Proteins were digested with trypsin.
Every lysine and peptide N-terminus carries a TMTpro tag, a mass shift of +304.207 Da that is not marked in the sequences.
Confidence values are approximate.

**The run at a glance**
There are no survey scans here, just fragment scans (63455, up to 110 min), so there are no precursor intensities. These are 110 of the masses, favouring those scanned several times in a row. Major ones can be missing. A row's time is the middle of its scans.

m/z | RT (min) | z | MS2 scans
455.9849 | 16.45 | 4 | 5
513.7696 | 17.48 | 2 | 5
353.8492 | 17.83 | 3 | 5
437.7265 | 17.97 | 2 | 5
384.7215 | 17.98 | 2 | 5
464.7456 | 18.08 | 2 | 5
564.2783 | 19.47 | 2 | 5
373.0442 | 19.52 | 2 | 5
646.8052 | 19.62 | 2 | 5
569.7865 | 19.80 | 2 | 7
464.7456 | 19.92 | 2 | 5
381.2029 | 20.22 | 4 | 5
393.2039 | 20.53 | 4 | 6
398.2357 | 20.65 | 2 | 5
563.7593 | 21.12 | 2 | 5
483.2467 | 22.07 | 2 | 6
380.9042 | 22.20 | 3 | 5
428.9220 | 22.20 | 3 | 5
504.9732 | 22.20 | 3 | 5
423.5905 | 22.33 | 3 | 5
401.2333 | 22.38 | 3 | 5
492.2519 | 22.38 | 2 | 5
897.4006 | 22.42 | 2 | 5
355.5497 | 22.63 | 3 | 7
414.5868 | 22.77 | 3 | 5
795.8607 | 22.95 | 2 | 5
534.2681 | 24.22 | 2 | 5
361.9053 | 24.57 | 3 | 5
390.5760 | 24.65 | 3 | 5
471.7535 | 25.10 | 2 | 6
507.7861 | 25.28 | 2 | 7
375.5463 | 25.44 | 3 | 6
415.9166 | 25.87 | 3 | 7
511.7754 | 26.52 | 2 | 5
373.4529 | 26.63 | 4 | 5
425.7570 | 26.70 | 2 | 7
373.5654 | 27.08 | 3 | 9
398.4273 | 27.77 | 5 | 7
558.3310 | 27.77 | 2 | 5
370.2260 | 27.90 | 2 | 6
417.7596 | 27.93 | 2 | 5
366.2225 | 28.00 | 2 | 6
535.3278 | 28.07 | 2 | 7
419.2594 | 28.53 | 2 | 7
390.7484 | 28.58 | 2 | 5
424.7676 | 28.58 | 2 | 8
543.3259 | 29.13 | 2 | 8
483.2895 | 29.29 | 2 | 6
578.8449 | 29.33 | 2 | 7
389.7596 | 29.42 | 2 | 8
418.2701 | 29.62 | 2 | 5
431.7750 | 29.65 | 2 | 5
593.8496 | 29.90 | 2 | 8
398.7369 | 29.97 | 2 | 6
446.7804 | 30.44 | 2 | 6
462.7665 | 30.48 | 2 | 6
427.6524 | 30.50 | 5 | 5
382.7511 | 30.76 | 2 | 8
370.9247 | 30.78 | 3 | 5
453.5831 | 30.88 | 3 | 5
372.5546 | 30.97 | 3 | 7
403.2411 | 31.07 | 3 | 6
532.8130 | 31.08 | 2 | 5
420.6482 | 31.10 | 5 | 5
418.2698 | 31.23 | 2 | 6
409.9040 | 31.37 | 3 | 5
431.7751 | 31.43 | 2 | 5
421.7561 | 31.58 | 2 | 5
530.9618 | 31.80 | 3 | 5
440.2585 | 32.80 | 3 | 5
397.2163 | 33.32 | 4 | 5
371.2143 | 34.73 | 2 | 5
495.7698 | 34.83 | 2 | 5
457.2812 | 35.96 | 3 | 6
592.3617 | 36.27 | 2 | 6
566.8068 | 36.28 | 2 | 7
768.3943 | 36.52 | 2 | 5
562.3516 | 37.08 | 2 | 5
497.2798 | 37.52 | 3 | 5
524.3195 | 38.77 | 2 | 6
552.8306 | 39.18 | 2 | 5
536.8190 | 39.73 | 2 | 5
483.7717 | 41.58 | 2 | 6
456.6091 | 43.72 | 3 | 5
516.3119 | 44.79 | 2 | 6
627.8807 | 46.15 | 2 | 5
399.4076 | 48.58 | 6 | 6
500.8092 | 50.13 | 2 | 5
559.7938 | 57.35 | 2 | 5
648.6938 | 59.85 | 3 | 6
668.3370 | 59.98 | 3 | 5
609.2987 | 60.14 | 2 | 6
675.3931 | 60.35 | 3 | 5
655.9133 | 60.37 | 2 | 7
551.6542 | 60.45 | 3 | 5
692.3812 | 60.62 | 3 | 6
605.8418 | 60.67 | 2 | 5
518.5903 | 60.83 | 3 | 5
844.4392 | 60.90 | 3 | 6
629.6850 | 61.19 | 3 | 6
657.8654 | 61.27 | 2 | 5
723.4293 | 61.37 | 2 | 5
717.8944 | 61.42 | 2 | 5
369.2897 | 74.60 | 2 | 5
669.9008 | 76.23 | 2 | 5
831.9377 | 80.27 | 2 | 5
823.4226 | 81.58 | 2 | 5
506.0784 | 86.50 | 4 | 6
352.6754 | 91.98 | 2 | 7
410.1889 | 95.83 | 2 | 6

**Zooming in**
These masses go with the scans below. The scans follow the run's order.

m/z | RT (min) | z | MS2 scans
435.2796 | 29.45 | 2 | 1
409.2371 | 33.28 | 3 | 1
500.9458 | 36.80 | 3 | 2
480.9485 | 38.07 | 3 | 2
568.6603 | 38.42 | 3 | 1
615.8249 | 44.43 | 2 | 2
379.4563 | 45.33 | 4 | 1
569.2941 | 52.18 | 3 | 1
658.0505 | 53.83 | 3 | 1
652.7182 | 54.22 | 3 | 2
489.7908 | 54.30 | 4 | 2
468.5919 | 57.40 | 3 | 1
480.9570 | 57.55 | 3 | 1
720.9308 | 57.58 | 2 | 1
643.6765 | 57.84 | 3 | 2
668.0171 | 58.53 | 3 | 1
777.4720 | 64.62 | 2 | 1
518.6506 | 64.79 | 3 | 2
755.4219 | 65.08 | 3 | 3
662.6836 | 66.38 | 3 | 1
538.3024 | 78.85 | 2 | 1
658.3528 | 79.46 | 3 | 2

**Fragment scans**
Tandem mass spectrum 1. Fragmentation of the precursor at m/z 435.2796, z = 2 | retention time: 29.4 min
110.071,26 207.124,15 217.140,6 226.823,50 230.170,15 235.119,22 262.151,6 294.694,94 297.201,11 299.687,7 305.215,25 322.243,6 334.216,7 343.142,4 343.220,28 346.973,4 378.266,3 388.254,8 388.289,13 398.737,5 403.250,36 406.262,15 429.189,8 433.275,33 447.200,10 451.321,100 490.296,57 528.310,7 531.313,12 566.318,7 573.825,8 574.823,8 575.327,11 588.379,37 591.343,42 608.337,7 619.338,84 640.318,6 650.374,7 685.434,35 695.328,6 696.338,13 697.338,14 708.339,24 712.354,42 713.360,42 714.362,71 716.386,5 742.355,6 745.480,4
Peak labels: -
Ranking: unassigned

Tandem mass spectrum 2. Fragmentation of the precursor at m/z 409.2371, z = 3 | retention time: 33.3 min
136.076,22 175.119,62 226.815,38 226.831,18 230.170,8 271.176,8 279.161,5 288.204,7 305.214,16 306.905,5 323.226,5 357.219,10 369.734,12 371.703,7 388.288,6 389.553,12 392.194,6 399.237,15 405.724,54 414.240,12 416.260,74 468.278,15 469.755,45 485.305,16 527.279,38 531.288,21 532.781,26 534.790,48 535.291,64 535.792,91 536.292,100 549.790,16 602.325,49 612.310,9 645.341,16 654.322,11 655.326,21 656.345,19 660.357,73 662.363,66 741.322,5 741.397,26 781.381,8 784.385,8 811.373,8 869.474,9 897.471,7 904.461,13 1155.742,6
Peak labels: [(136.076, "imm. Y"), (175.119, "y1"), (271.176, "y2-NH3"), (288.204, "y2"), (305.214, "intact tag"), (399.237, "y3-NH3"), (405.724, "b4++"), (416.260, "y3"), (468.278, "b1"), (469.755, "b5++"), (531.288, "y4"), (602.325, "y5"), (741.397, "y6-NH3")]
Ranking: {"YRADQIR": 0.98}

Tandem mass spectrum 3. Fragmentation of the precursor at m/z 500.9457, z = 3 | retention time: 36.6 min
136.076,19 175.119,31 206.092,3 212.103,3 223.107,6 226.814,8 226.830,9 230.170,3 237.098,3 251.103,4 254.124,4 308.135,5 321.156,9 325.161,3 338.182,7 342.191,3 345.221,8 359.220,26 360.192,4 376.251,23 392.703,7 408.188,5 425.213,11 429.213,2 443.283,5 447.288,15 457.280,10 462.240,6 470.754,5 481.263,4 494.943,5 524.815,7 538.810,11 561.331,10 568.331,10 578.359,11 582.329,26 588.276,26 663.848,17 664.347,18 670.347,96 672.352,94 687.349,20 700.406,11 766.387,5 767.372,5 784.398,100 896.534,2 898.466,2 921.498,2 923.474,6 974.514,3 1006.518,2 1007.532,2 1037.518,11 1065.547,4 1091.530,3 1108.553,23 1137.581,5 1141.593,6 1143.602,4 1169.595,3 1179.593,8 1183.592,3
Peak labels: [(136.076, "imm. Y"), (175.119, "y1"), (223.107, "internal YS-CO"), (251.103, "internal YS"), (321.156, "y2-NH3"), (338.182, "y2"), (359.220, "b4++"), (360.192, "internal PVY"), (376.251, "b1"), (392.703, "y6++"), (408.188, "y3-NH3"), (425.213, "y3"), (447.288, "b2"), (457.280, "b6++"), (462.240, "y7-NH3++"), (470.754, "y7++"), (494.943, "parent-H2O+++"), (538.810, "b7++"), (561.331, "b3"), (582.329, "b8++"), (588.276, "y4"), (687.349, "y5"), (700.406, "b4-NH3"), (766.387, "y6-H2O"), (767.372, "y6-NH3"), (784.398, "y6"), (896.534, "b6-NH3"), (923.474, "y7-NH3"), (1037.518, "y8-NH3"), (1108.553, "y9-NH3")]
Ranking: {"AANRPVYSYR": 0.99}

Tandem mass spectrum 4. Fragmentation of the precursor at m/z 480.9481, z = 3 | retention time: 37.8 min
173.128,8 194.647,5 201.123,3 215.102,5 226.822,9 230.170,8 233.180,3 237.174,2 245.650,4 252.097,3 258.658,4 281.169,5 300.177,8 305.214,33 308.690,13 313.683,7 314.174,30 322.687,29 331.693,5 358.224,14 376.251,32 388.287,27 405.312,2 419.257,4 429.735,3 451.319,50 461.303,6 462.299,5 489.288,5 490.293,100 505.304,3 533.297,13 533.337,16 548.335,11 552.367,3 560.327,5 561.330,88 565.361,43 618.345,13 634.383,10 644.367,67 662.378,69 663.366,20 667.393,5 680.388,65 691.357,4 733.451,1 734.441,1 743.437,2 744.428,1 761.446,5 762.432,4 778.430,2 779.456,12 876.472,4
Peak labels: [(173.128, "internal TV-CO"), (201.123, "internal TV"), (215.102, "internal VD"), (305.214, "intact tag"), (331.693, "y3-H2O++"), (376.251, "b1"), (451.319, "y1"), (462.299, "a2"), (490.293, "b2"), (533.297, "y7++"), (533.337, "a3"), (548.335, "y2-NH3"), (561.330, "b3"), (565.361, "y2"), (634.383, "a4"), (644.367, "b4-H2O"), (662.378, "b4"), (663.366, "y3-NH3"), (680.388, "y3"), (733.451, "a5"), (743.437, "b5-H2O"), (761.446, "b5"), (762.432, "y4-NH3"), (779.456, "y4"), (876.472, "b6")]
Ranking: {"ANATVDNK": 0.99}

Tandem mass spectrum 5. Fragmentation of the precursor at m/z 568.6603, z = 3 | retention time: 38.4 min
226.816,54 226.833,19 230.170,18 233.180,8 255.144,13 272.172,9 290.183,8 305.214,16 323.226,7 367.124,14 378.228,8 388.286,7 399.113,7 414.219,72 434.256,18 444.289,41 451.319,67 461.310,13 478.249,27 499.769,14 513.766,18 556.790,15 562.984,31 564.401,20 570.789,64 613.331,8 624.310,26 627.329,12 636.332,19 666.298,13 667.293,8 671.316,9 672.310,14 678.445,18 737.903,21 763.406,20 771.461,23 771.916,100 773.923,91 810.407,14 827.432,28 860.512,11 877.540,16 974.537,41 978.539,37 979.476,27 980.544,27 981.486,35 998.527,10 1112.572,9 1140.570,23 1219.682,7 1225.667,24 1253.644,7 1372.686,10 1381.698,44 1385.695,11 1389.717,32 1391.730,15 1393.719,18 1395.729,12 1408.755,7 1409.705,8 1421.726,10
Peak labels: [(305.214, "intact tag"), (367.124, "internal PN(-nh3)GD"), (414.219, "b5++"), (451.319, "y1"), (461.310, "b1"), (478.249, "b6++"), (513.766, "b7++"), (562.984, "parent-NH3+++"), (564.401, "y2"), (570.789, "b8++"), (613.331, "y9-H2O++"), (627.329, "b9++"), (678.445, "y3"), (810.407, "b5-NH3"), (827.432, "b5"), (860.512, "y5-NH3"), (877.540, "y5"), (1112.572, "a8"), (1140.570, "b8"), (1253.644, "b9")]
Ranking: {"RPN(-nh3)GDQANLK": 0.70}

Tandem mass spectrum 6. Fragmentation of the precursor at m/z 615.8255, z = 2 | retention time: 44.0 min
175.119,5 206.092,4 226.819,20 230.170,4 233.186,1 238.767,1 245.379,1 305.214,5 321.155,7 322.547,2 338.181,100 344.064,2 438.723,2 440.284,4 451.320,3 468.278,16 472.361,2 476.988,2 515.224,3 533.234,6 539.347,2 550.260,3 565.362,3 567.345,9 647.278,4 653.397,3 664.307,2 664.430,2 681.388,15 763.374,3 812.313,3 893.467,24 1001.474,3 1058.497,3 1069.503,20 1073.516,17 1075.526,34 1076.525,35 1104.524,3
Peak labels: [(175.119, "y1"), (305.214, "intact tag"), (321.155, "y2-NH3"), (338.181, "y2"), (440.284, "a1"), (468.278, "b1"), (533.234, "y4-NH3"), (539.347, "a2"), (550.260, "y4"), (567.345, "b2"), (647.278, "y5-NH3"), (653.397, "a3"), (664.307, "y5"), (681.388, "b3"), (763.374, "y6"), (893.467, "b5")]
Ranking: {"YVNPDYR": 0.98}

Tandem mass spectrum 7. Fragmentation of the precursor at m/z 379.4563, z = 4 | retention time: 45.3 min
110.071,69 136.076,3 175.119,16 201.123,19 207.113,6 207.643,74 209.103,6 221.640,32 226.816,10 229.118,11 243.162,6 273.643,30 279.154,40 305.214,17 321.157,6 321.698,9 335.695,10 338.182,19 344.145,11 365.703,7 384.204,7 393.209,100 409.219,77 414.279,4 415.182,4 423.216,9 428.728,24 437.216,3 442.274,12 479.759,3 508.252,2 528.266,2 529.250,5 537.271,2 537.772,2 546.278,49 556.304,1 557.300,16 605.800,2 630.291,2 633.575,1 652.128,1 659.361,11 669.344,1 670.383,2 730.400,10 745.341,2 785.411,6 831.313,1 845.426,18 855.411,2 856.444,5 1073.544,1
Peak labels: [(110.071, "imm. H"), (136.076, "imm. Y"), (175.119, "y1"), (201.123, "internal DL-CO"), (209.103, "internal HA"), (221.640, "b1++"), (229.118, "internal DL"), (273.643, "y4++"), (279.154, "b2++"), (305.214, "intact tag"), (321.157, "y2-NH3"), (335.695, "b3++"), (338.182, "y2"), (344.145, "internal DLD"), (365.703, "y6++"), (384.204, "b4-H2O++"), (393.209, "b4++"), (409.219, "y3"), (414.279, "a1"), (415.182, "internal DLDA"), (423.216, "y7++"), (428.728, "b5++"), (437.216, "internal DALH"), (442.274, "b1"), (479.759, "y8++"), (528.266, "y9-H2O++"), (529.250, "y4-NH3"), (537.271, "y9++"), (537.772, "y9++ 13C"), (546.278, "y4"), (557.300, "b2"), (659.361, "y5"), (670.383, "b3"), (730.400, "y6"), (785.411, "b4"), (845.426, "y7"), (856.444, "b5"), (1073.544, "y9")]
Ranking: {"HDLDALHAYR": 0.99}

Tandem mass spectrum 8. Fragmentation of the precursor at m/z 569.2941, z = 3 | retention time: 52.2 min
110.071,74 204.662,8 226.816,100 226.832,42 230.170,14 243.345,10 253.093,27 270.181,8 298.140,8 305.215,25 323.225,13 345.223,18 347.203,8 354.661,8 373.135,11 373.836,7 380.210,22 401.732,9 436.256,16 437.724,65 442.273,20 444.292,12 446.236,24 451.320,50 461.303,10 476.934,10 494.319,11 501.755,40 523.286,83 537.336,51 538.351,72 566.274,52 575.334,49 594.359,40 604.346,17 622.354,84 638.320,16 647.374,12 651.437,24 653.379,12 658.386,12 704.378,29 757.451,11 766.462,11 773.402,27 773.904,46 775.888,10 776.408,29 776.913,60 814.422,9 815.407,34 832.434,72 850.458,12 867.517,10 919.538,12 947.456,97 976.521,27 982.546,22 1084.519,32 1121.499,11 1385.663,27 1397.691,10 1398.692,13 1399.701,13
Peak labels: [(110.071, "imm. H"), (253.093, "internal HD"), (270.181, "internal VIG"), (305.215, "intact tag"), (345.223, "y3"), (373.135, "internal DQE"), (380.210, "b4++"), (436.256, "b1"), (437.724, "b5++"), (444.292, "y4"), (501.755, "b6++"), (523.286, "b2"), (566.274, "b7++"), (575.334, "y5"), (594.359, "a3"), (604.346, "b3-H2O"), (622.354, "b3"), (704.378, "y6"), (814.422, "y7-H2O"), (815.407, "y7-NH3"), (832.434, "y7"), (947.456, "y8"), (1084.519, "y9")]
Ranking: {"MSVHDQEMVIGR": 0.99}

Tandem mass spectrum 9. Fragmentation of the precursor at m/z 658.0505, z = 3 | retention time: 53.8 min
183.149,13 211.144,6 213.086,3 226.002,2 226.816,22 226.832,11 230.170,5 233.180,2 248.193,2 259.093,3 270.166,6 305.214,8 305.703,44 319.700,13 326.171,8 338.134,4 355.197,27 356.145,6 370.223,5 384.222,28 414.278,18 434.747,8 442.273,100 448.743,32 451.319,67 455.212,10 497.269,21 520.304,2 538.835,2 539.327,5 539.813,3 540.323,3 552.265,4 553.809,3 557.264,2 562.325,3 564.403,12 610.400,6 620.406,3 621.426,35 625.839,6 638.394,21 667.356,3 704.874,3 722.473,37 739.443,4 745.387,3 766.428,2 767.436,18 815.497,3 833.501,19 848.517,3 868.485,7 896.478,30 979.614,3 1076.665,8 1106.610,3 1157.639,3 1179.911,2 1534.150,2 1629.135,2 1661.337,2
Peak labels: -
Ranking: unassigned

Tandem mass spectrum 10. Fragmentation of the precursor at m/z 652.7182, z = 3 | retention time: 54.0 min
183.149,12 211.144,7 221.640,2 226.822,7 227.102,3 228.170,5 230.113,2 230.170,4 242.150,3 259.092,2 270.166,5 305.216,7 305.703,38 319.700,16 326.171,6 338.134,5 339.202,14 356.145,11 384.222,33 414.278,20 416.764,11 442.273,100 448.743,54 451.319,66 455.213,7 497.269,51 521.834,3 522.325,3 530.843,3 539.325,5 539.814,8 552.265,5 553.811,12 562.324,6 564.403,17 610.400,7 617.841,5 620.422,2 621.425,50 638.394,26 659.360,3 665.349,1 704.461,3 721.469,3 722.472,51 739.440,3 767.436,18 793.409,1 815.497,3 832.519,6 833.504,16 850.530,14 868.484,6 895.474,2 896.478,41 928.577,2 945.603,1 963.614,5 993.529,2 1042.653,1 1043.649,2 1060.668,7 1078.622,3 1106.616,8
Peak labels: [(183.149, "internal PL-CO"), (211.144, "internal PL"), (221.640, "b1++"), (227.102, "internal EP"), (230.113, "internal QT"), (242.150, "internal LQ"), (259.092, "internal EE"), (270.166, "b2++"), (305.216, "intact tag"), (319.700, "b3++"), (326.171, "internal PVE"), (338.134, "internal EEP-H2O"), (339.202, "internal PLQ"), (356.145, "internal EEP"), (384.222, "b4++"), (414.278, "a1"), (416.764, "y5-H2O++"), (442.273, "b1"), (448.743, "b5++"), (451.319, "y1"), (455.213, "internal PVEE"), (497.269, "b6++"), (521.834, "y7-H2O++"), (522.325, "y7-NH3++"), (539.325, "b2"), (552.265, "internal PVEEP"), (553.811, "b7++"), (564.403, "y2"), (610.400, "a3"), (617.841, "b8++"), (621.425, "y3"), (638.394, "b3"), (659.360, "b9-H2O++"), (665.349, "internal PVEEPL"), (704.461, "y4-H2O"), (722.472, "y4"), (739.440, "a4"), (767.436, "b4"), (832.519, "y5-H2O"), (833.504, "y5-NH3"), (850.530, "y5"), (868.484, "a5"), (896.478, "b5"), (945.603, "y6-H2O"), (963.614, "y6"), (993.529, "b6"), (1042.653, "y7-H2O"), (1043.649, "y7-NH3"), (1060.668, "y7"), (1078.622, "a7"), (1106.616, "b7")]
Ranking: {"HPVEEPLQTGIK": 0.99}

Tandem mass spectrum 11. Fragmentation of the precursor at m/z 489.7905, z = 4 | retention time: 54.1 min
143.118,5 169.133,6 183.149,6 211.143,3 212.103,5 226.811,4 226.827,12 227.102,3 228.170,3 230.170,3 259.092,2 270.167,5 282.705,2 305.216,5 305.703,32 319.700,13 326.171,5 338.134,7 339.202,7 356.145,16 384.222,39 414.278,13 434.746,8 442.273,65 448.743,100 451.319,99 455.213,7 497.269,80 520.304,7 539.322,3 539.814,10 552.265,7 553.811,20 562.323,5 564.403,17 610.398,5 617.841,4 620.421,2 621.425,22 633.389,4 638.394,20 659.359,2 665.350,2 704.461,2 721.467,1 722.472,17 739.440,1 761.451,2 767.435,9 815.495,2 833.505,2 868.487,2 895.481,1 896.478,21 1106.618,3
Same neutral mass as scan 10, at another charge and at about the same time. Shared peaks include that scan's b6++, b7, b7++, b8++, y1, y2, y3 and y4.
Peak labels: [(183.149, "internal PL-CO"), (211.143, "internal PL"), (227.102, "internal EP"), (259.092, "internal EE"), (270.167, "b2++"), (282.705, "y2++"), (305.216, "intact tag"), (319.700, "b3++"), (326.171, "internal PVE"), (338.134, "internal EEP-H2O"), (339.202, "internal PLQ"), (356.145, "internal EEP"), (384.222, "b4++"), (414.278, "a1"), (442.273, "b1"), (448.743, "b5++"), (451.319, "y1"), (455.213, "internal PVEE"), (497.269, "b6++"), (539.322, "b2"), (552.265, "internal PVEEP"), (553.811, "b7++"), (564.403, "y2"), (610.398, "a3"), (617.841, "b8++"), (621.425, "y3"), (638.394, "b3"), (659.359, "b9-H2O++"), (665.350, "internal PVEEPL"), (704.461, "y4-H2O"), (722.472, "y4"), (739.440, "a4"), (767.435, "b4"), (833.505, "y5-NH3"), (868.487, "a5"), (896.478, "b5"), (1106.618, "b7")]
Ranking: {"HPVEEPLQTGIK": 0.99}

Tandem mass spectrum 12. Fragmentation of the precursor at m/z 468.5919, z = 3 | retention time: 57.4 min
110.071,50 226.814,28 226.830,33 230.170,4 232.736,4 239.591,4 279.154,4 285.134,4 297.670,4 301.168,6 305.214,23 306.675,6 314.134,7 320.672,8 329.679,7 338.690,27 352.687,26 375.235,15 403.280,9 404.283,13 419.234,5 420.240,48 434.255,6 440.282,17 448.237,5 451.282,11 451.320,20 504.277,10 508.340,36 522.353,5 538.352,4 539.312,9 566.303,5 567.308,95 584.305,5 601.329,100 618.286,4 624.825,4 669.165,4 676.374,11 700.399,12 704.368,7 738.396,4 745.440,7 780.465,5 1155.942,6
Peak labels: [(110.071, "imm. H"), (285.134, "internal FH"), (301.168, "y5++"), (305.214, "intact tag"), (314.134, "internal PES"), (352.687, "b3++"), (375.235, "y3"), (419.234, "y7++"), (420.240, "b1"), (504.277, "y4"), (539.312, "a2"), (567.308, "b2"), (584.305, "y5-NH3"), (601.329, "y5"), (676.374, "a3"), (700.399, "y6"), (704.368, "b3")]
Ranking: {"DFHVPESLR": 0.95}

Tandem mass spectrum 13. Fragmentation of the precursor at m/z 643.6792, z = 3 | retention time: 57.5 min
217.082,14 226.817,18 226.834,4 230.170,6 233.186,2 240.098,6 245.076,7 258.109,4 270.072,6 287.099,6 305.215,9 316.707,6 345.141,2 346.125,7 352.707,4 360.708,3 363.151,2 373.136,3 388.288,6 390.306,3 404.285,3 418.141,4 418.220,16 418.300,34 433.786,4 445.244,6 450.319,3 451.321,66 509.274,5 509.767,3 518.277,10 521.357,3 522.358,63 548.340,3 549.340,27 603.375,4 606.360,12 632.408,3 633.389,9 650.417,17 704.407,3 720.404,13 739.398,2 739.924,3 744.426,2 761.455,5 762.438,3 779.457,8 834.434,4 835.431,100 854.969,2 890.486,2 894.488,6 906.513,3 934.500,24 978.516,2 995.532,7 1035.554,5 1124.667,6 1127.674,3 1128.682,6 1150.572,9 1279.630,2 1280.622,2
Peak labels: [(217.082, "internal TD"), (240.098, "internal EQ-H2O"), (245.076, "internal DE"), (258.109, "internal EQ"), (287.099, "internal GND"), (305.215, "intact tag"), (346.125, "internal TDE"), (373.136, "internal DEQ"), (390.306, "a1"), (418.141, "internal MGND"), (418.300, "b1"), (451.321, "y1"), (522.358, "y2"), (549.340, "b2"), (606.360, "b3"), (632.408, "y3-H2O"), (633.389, "y3-NH3"), (650.417, "y3"), (720.404, "b4"), (761.455, "y4-H2O"), (762.438, "y4-NH3"), (779.457, "y4"), (835.431, "b5"), (894.488, "y5"), (934.500, "b6"), (978.516, "y6-NH3"), (995.532, "y6"), (1035.554, "b7"), (1150.572, "b8"), (1279.630, "b9"), (1280.622, "b9 13C")]
Ranking: {"LMGNDVTDEQAK": 0.99}

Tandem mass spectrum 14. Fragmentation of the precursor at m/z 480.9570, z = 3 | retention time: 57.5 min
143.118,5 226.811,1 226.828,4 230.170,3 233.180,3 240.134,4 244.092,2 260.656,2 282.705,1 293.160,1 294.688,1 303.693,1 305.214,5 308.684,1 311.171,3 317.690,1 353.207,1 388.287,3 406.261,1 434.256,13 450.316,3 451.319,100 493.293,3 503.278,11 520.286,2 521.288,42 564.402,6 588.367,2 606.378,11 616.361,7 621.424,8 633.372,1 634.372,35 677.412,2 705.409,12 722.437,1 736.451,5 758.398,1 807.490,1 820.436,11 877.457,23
Peak labels: [(244.092, "internal ADG"), (282.705, "y2++"), (305.214, "intact tag"), (406.261, "a1"), (434.256, "b1"), (451.319, "y1"), (493.293, "a2"), (503.278, "b2-H2O"), (521.288, "b2"), (564.402, "y2"), (606.378, "a3"), (616.361, "b3-H2O"), (621.424, "y3"), (634.372, "b3"), (677.412, "a4"), (705.409, "b4"), (736.451, "y4"), (807.490, "y5"), (820.436, "b5"), (877.457, "b6")]
Ranking: {"ESLADGIK": 0.99}

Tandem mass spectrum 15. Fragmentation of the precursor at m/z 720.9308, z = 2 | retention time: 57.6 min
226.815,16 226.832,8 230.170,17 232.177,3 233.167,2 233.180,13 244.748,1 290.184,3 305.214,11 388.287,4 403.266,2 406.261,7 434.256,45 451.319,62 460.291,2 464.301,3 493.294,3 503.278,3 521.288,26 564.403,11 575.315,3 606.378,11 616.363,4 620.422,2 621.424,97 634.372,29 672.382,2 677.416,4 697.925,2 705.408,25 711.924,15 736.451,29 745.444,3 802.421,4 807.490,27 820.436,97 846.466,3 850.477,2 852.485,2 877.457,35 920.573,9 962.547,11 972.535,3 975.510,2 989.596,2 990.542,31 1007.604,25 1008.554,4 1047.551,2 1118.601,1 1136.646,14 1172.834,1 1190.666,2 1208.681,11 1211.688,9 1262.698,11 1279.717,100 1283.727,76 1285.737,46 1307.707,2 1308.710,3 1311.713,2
The same neutral mass as scan 14, in a different charge state and at about the same time. The peaks in common include scan 14's b4, b5, b6, y1, y2, y3, y4 and y5.
Peak labels: [(305.214, "intact tag"), (406.261, "a1"), (434.256, "b1"), (451.319, "y1"), (493.294, "a2"), (503.278, "b2-H2O"), (521.288, "b2"), (564.403, "y2"), (606.378, "a3"), (616.363, "b3-H2O"), (621.424, "y3"), (634.372, "b3"), (677.416, "a4"), (705.408, "b4"), (711.924, "parent-H2O++"), (736.451, "y4"), (802.421, "b5-H2O"), (807.490, "y5"), (820.436, "b5"), (877.457, "b6"), (920.573, "y6"), (962.547, "a7"), (972.535, "b7-H2O"), (989.596, "y7-H2O"), (990.542, "b7"), (1007.604, "y7")]
Ranking: {"ESLADGIK": 0.99}

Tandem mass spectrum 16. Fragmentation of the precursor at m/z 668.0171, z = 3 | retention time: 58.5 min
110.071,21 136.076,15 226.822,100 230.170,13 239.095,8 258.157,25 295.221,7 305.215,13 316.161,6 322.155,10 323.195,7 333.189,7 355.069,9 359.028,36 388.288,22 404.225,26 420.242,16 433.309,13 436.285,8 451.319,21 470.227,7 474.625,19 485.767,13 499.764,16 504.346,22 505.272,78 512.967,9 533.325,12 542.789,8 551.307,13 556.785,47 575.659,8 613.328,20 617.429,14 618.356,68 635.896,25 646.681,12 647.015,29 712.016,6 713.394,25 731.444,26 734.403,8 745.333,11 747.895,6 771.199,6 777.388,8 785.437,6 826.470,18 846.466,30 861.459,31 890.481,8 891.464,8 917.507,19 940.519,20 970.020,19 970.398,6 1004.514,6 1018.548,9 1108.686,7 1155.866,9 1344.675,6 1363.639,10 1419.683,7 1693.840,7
Peak labels: [(110.071, "imm. H"), (258.157, "y2-CH4SO"), (305.215, "intact tag"), (322.155, "y2"), (420.242, "b1"), (499.764, "b6++"), (533.325, "b2"), (556.785, "b7++"), (613.328, "b8++"), (646.681, "parent-CH4SO+++"), (647.015, "parent-CH4SO+++ 13C"), (713.394, "y6-CH4SO"), (777.388, "y6"), (861.459, "b5"), (890.481, "y7"), (940.519, "y8-CH4SO"), (1004.514, "y8")]
Ranking: {"DLVNDHNIIQVDM(ox)R": 0.99}

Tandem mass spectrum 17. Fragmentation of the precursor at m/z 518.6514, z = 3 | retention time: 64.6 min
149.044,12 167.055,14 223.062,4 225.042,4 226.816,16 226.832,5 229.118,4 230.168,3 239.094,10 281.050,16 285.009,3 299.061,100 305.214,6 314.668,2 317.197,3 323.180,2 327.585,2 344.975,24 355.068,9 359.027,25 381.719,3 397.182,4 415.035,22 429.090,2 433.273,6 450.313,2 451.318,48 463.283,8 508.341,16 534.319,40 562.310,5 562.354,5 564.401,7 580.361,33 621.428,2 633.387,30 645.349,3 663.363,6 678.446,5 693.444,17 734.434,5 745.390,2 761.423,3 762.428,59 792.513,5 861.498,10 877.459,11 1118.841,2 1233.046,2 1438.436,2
Peak labels: [(229.118, "internal VE"), (305.214, "intact tag"), (451.318, "y1"), (463.283, "b2"), (534.319, "b3"), (562.354, "y2-H2O"), (580.361, "y2"), (633.387, "b4"), (693.444, "y3"), (734.434, "a5"), (762.428, "b5"), (792.513, "y4"), (861.498, "b6")]
Ranking: {"SAAVEVLEK": 0.99}

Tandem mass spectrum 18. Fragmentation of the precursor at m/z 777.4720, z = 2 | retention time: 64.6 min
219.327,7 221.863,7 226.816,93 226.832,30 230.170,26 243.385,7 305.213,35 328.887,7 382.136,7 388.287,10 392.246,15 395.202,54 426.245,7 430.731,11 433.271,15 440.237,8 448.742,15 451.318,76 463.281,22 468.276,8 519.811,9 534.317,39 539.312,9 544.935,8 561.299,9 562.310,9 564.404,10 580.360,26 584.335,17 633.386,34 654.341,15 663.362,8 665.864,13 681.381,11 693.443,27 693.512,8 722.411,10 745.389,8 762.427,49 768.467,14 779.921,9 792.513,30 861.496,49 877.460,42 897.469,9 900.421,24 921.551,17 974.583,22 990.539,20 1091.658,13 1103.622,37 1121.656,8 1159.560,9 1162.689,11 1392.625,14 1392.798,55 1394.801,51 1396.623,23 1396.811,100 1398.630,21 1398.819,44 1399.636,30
Same neutral mass as scan 17, at another charge and at about the same time. The peaks in common include that scan's b3, b4, b5, b6, y1, y2, y3 and y4.
Peak labels: [(305.213, "intact tag"), (392.246, "b1"), (451.318, "y1"), (463.281, "b2"), (534.317, "b3"), (580.360, "y2"), (633.386, "b4"), (693.443, "y3"), (762.427, "b5"), (768.467, "parent-H2O++"), (792.513, "y4"), (861.496, "b6"), (921.551, "y5"), (974.583, "b7"), (1091.658, "y7"), (1103.622, "b8"), (1162.689, "y8")]
Ranking: {"SAAVEVLEK": 0.99}

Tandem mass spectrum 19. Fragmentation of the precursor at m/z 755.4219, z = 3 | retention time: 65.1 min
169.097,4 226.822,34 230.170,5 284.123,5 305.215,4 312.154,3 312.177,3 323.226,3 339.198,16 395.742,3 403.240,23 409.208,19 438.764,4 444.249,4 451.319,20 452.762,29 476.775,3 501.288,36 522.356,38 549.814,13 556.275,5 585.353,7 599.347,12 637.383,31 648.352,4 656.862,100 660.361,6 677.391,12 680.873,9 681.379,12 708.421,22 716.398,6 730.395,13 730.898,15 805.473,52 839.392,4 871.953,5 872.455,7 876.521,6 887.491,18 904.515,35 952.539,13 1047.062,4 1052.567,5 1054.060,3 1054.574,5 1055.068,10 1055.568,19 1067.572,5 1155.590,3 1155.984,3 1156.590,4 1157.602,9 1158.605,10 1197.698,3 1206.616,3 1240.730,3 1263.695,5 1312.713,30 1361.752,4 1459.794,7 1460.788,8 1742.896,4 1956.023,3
Peak labels: [(169.097, "internal PA"), (284.123, "internal PAD"), (305.215, "intact tag"), (312.154, "internal PVD"), (339.198, "b3++"), (395.742, "b4++"), (403.240, "y5++"), (409.208, "internal PPVD"), (444.249, "b5-NH3++"), (451.319, "y1"), (452.762, "b5++"), (476.775, "y6++"), (501.288, "b6++"), (522.356, "y2"), (549.814, "b7++"), (556.275, "internal PPVDF"), (599.347, "b8++"), (637.383, "y3"), (648.352, "b9-NH3++"), (656.862, "b9++"), (660.361, "b3-NH3"), (677.391, "b3"), (680.873, "y10++"), (681.379, "y10++ 13C"), (708.421, "y4"), (730.395, "b10++"), (730.898, "b10++ 13C"), (805.473, "y5"), (871.953, "b13++"), (872.455, "b13++ 13C"), (876.521, "a5"), (887.491, "b5-NH3"), (904.515, "b5"), (952.539, "y6"), (1067.572, "y7"), (1197.698, "b8"), (1263.695, "y9"), (1312.713, "b9"), (1459.794, "b10"), (1460.788, "b10 13C"), (1742.896, "b13")]
Ranking: {"RTDLNPPVDFPADAK": 0.99}

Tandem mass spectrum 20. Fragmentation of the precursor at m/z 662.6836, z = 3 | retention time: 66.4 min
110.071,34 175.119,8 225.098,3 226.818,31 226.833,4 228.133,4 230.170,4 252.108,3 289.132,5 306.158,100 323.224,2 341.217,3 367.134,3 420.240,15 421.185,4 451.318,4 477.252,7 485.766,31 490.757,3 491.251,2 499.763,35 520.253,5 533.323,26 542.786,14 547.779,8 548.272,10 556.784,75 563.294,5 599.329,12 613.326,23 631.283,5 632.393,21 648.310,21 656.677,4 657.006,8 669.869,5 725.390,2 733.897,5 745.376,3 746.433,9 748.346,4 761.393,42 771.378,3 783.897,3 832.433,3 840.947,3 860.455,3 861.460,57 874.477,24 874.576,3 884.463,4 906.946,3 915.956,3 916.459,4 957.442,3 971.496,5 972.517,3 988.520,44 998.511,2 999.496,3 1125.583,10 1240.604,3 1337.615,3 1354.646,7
Against scan 16, the neutral mass is about 16.00 Da lighter. Recurring here: that scan's b1, b2, b5, b6++, b7++ and b8++. Shifted by that mass: scan 16's y2 to 306.158, y6 to 761.393, y7 to 874.477, y8 to 988.520.
Peak labels: [(110.071, "imm. H"), (175.119, "y1"), (228.133, "internal NI"), (252.108, "internal HN"), (289.132, "y2-NH3"), (306.158, "y2"), (341.217, "internal NII"), (367.134, "internal NDH"), (420.240, "b1"), (421.185, "y3"), (490.757, "b6-H2O++"), (491.251, "b6-NH3++"), (499.763, "b6++"), (520.253, "y4"), (533.323, "b2"), (547.779, "b7-H2O++"), (548.272, "b7-NH3++"), (556.784, "b7++"), (563.294, "y9++"), (613.326, "b8++"), (631.283, "y5-NH3"), (632.393, "b3"), (648.310, "y5"), (656.677, "parent-H2O+++"), (657.006, "parent-NH3+++"), (669.869, "b9++"), (725.390, "b10-NH3++"), (733.897, "b10++"), (746.433, "b4"), (761.393, "y6"), (783.897, "y13++"), (832.433, "b12-NH3++"), (840.947, "b12++"), (861.460, "b5"), (874.477, "y7"), (971.496, "y8-NH3"), (988.520, "y8"), (998.511, "b6"), (1125.583, "y9"), (1240.604, "y10"), (1337.615, "y11-NH3"), (1354.646, "y11")]
Ranking: {"DLVNDHNIIQVDMR": 0.99}

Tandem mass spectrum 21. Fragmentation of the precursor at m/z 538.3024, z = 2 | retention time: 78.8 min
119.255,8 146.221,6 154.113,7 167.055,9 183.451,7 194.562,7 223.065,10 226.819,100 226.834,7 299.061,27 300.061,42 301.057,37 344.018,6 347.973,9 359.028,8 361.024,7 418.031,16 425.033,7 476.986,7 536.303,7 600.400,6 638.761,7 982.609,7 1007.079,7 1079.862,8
Peak labels: -
Ranking: no reliable match

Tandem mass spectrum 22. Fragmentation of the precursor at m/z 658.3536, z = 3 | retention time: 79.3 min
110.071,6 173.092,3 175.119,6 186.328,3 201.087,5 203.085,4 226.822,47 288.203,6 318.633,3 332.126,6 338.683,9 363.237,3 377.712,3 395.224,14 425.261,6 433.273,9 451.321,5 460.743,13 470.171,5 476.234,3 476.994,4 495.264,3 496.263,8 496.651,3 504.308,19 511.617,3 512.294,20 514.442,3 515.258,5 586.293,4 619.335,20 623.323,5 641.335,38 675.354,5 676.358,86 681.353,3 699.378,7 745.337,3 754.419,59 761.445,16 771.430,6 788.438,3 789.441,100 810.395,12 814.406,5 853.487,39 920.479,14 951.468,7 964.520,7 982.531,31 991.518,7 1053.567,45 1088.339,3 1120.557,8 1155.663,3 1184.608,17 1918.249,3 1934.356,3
Peak labels: [(110.071, "imm. H"), (173.092, "internal AE-CO"), (175.119, "y1"), (201.087, "internal AE"), (203.085, "internal MA"), (288.203, "y2"), (332.126, "internal MAE"), (377.712, "y6++"), (425.261, "y3"), (433.273, "b2"), (495.264, "y4-NH3"), (504.308, "b3"), (512.294, "y4"), (619.335, "b4"), (623.323, "y5-H2O"), (641.335, "y5"), (676.358, "b5"), (754.419, "y6"), (761.445, "a6"), (771.430, "b6-H2O"), (789.441, "b6"), (853.487, "y7"), (920.479, "b7"), (964.520, "y8-H2O"), (982.531, "y8"), (991.518, "b8"), (1053.567, "y9"), (1120.557, "b9"), (1184.608, "y10")]
Ranking: {"GAAN(deam)GLMAEVLESHIR": 0.99}

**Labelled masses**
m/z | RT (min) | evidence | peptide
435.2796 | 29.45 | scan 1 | unknown
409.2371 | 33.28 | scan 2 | YRADQIR
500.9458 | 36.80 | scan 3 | AANRPVYSYR
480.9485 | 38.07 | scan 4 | ANATVDNK
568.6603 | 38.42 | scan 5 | RPN(-nh3)GDQANLK (uncertain)
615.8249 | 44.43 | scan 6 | YVNPDYR
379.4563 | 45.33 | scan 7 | HDLDALHAYR
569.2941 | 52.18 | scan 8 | MSVHDQEMVIGR
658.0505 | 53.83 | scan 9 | unknown
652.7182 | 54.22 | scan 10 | HPVEEPLQTGIK
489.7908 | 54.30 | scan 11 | HPVEEPLQTGIK
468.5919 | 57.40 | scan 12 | DFHVPESLR
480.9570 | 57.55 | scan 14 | ESLADGIK
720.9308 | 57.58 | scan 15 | ESLADGIK
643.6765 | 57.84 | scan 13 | LMGNDVTDEQAK
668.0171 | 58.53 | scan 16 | DLVNDHNIIQVDM(ox)R
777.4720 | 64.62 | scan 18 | SAAVEVLEK
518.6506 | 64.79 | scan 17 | SAAVEVLEK
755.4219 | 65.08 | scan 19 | RTDLNPPVDFPADAK
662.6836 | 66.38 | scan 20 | DLVNDHNIIQVDMR
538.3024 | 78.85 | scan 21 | unknown
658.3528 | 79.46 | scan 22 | GAAN(deam)GLMAEVLESHIR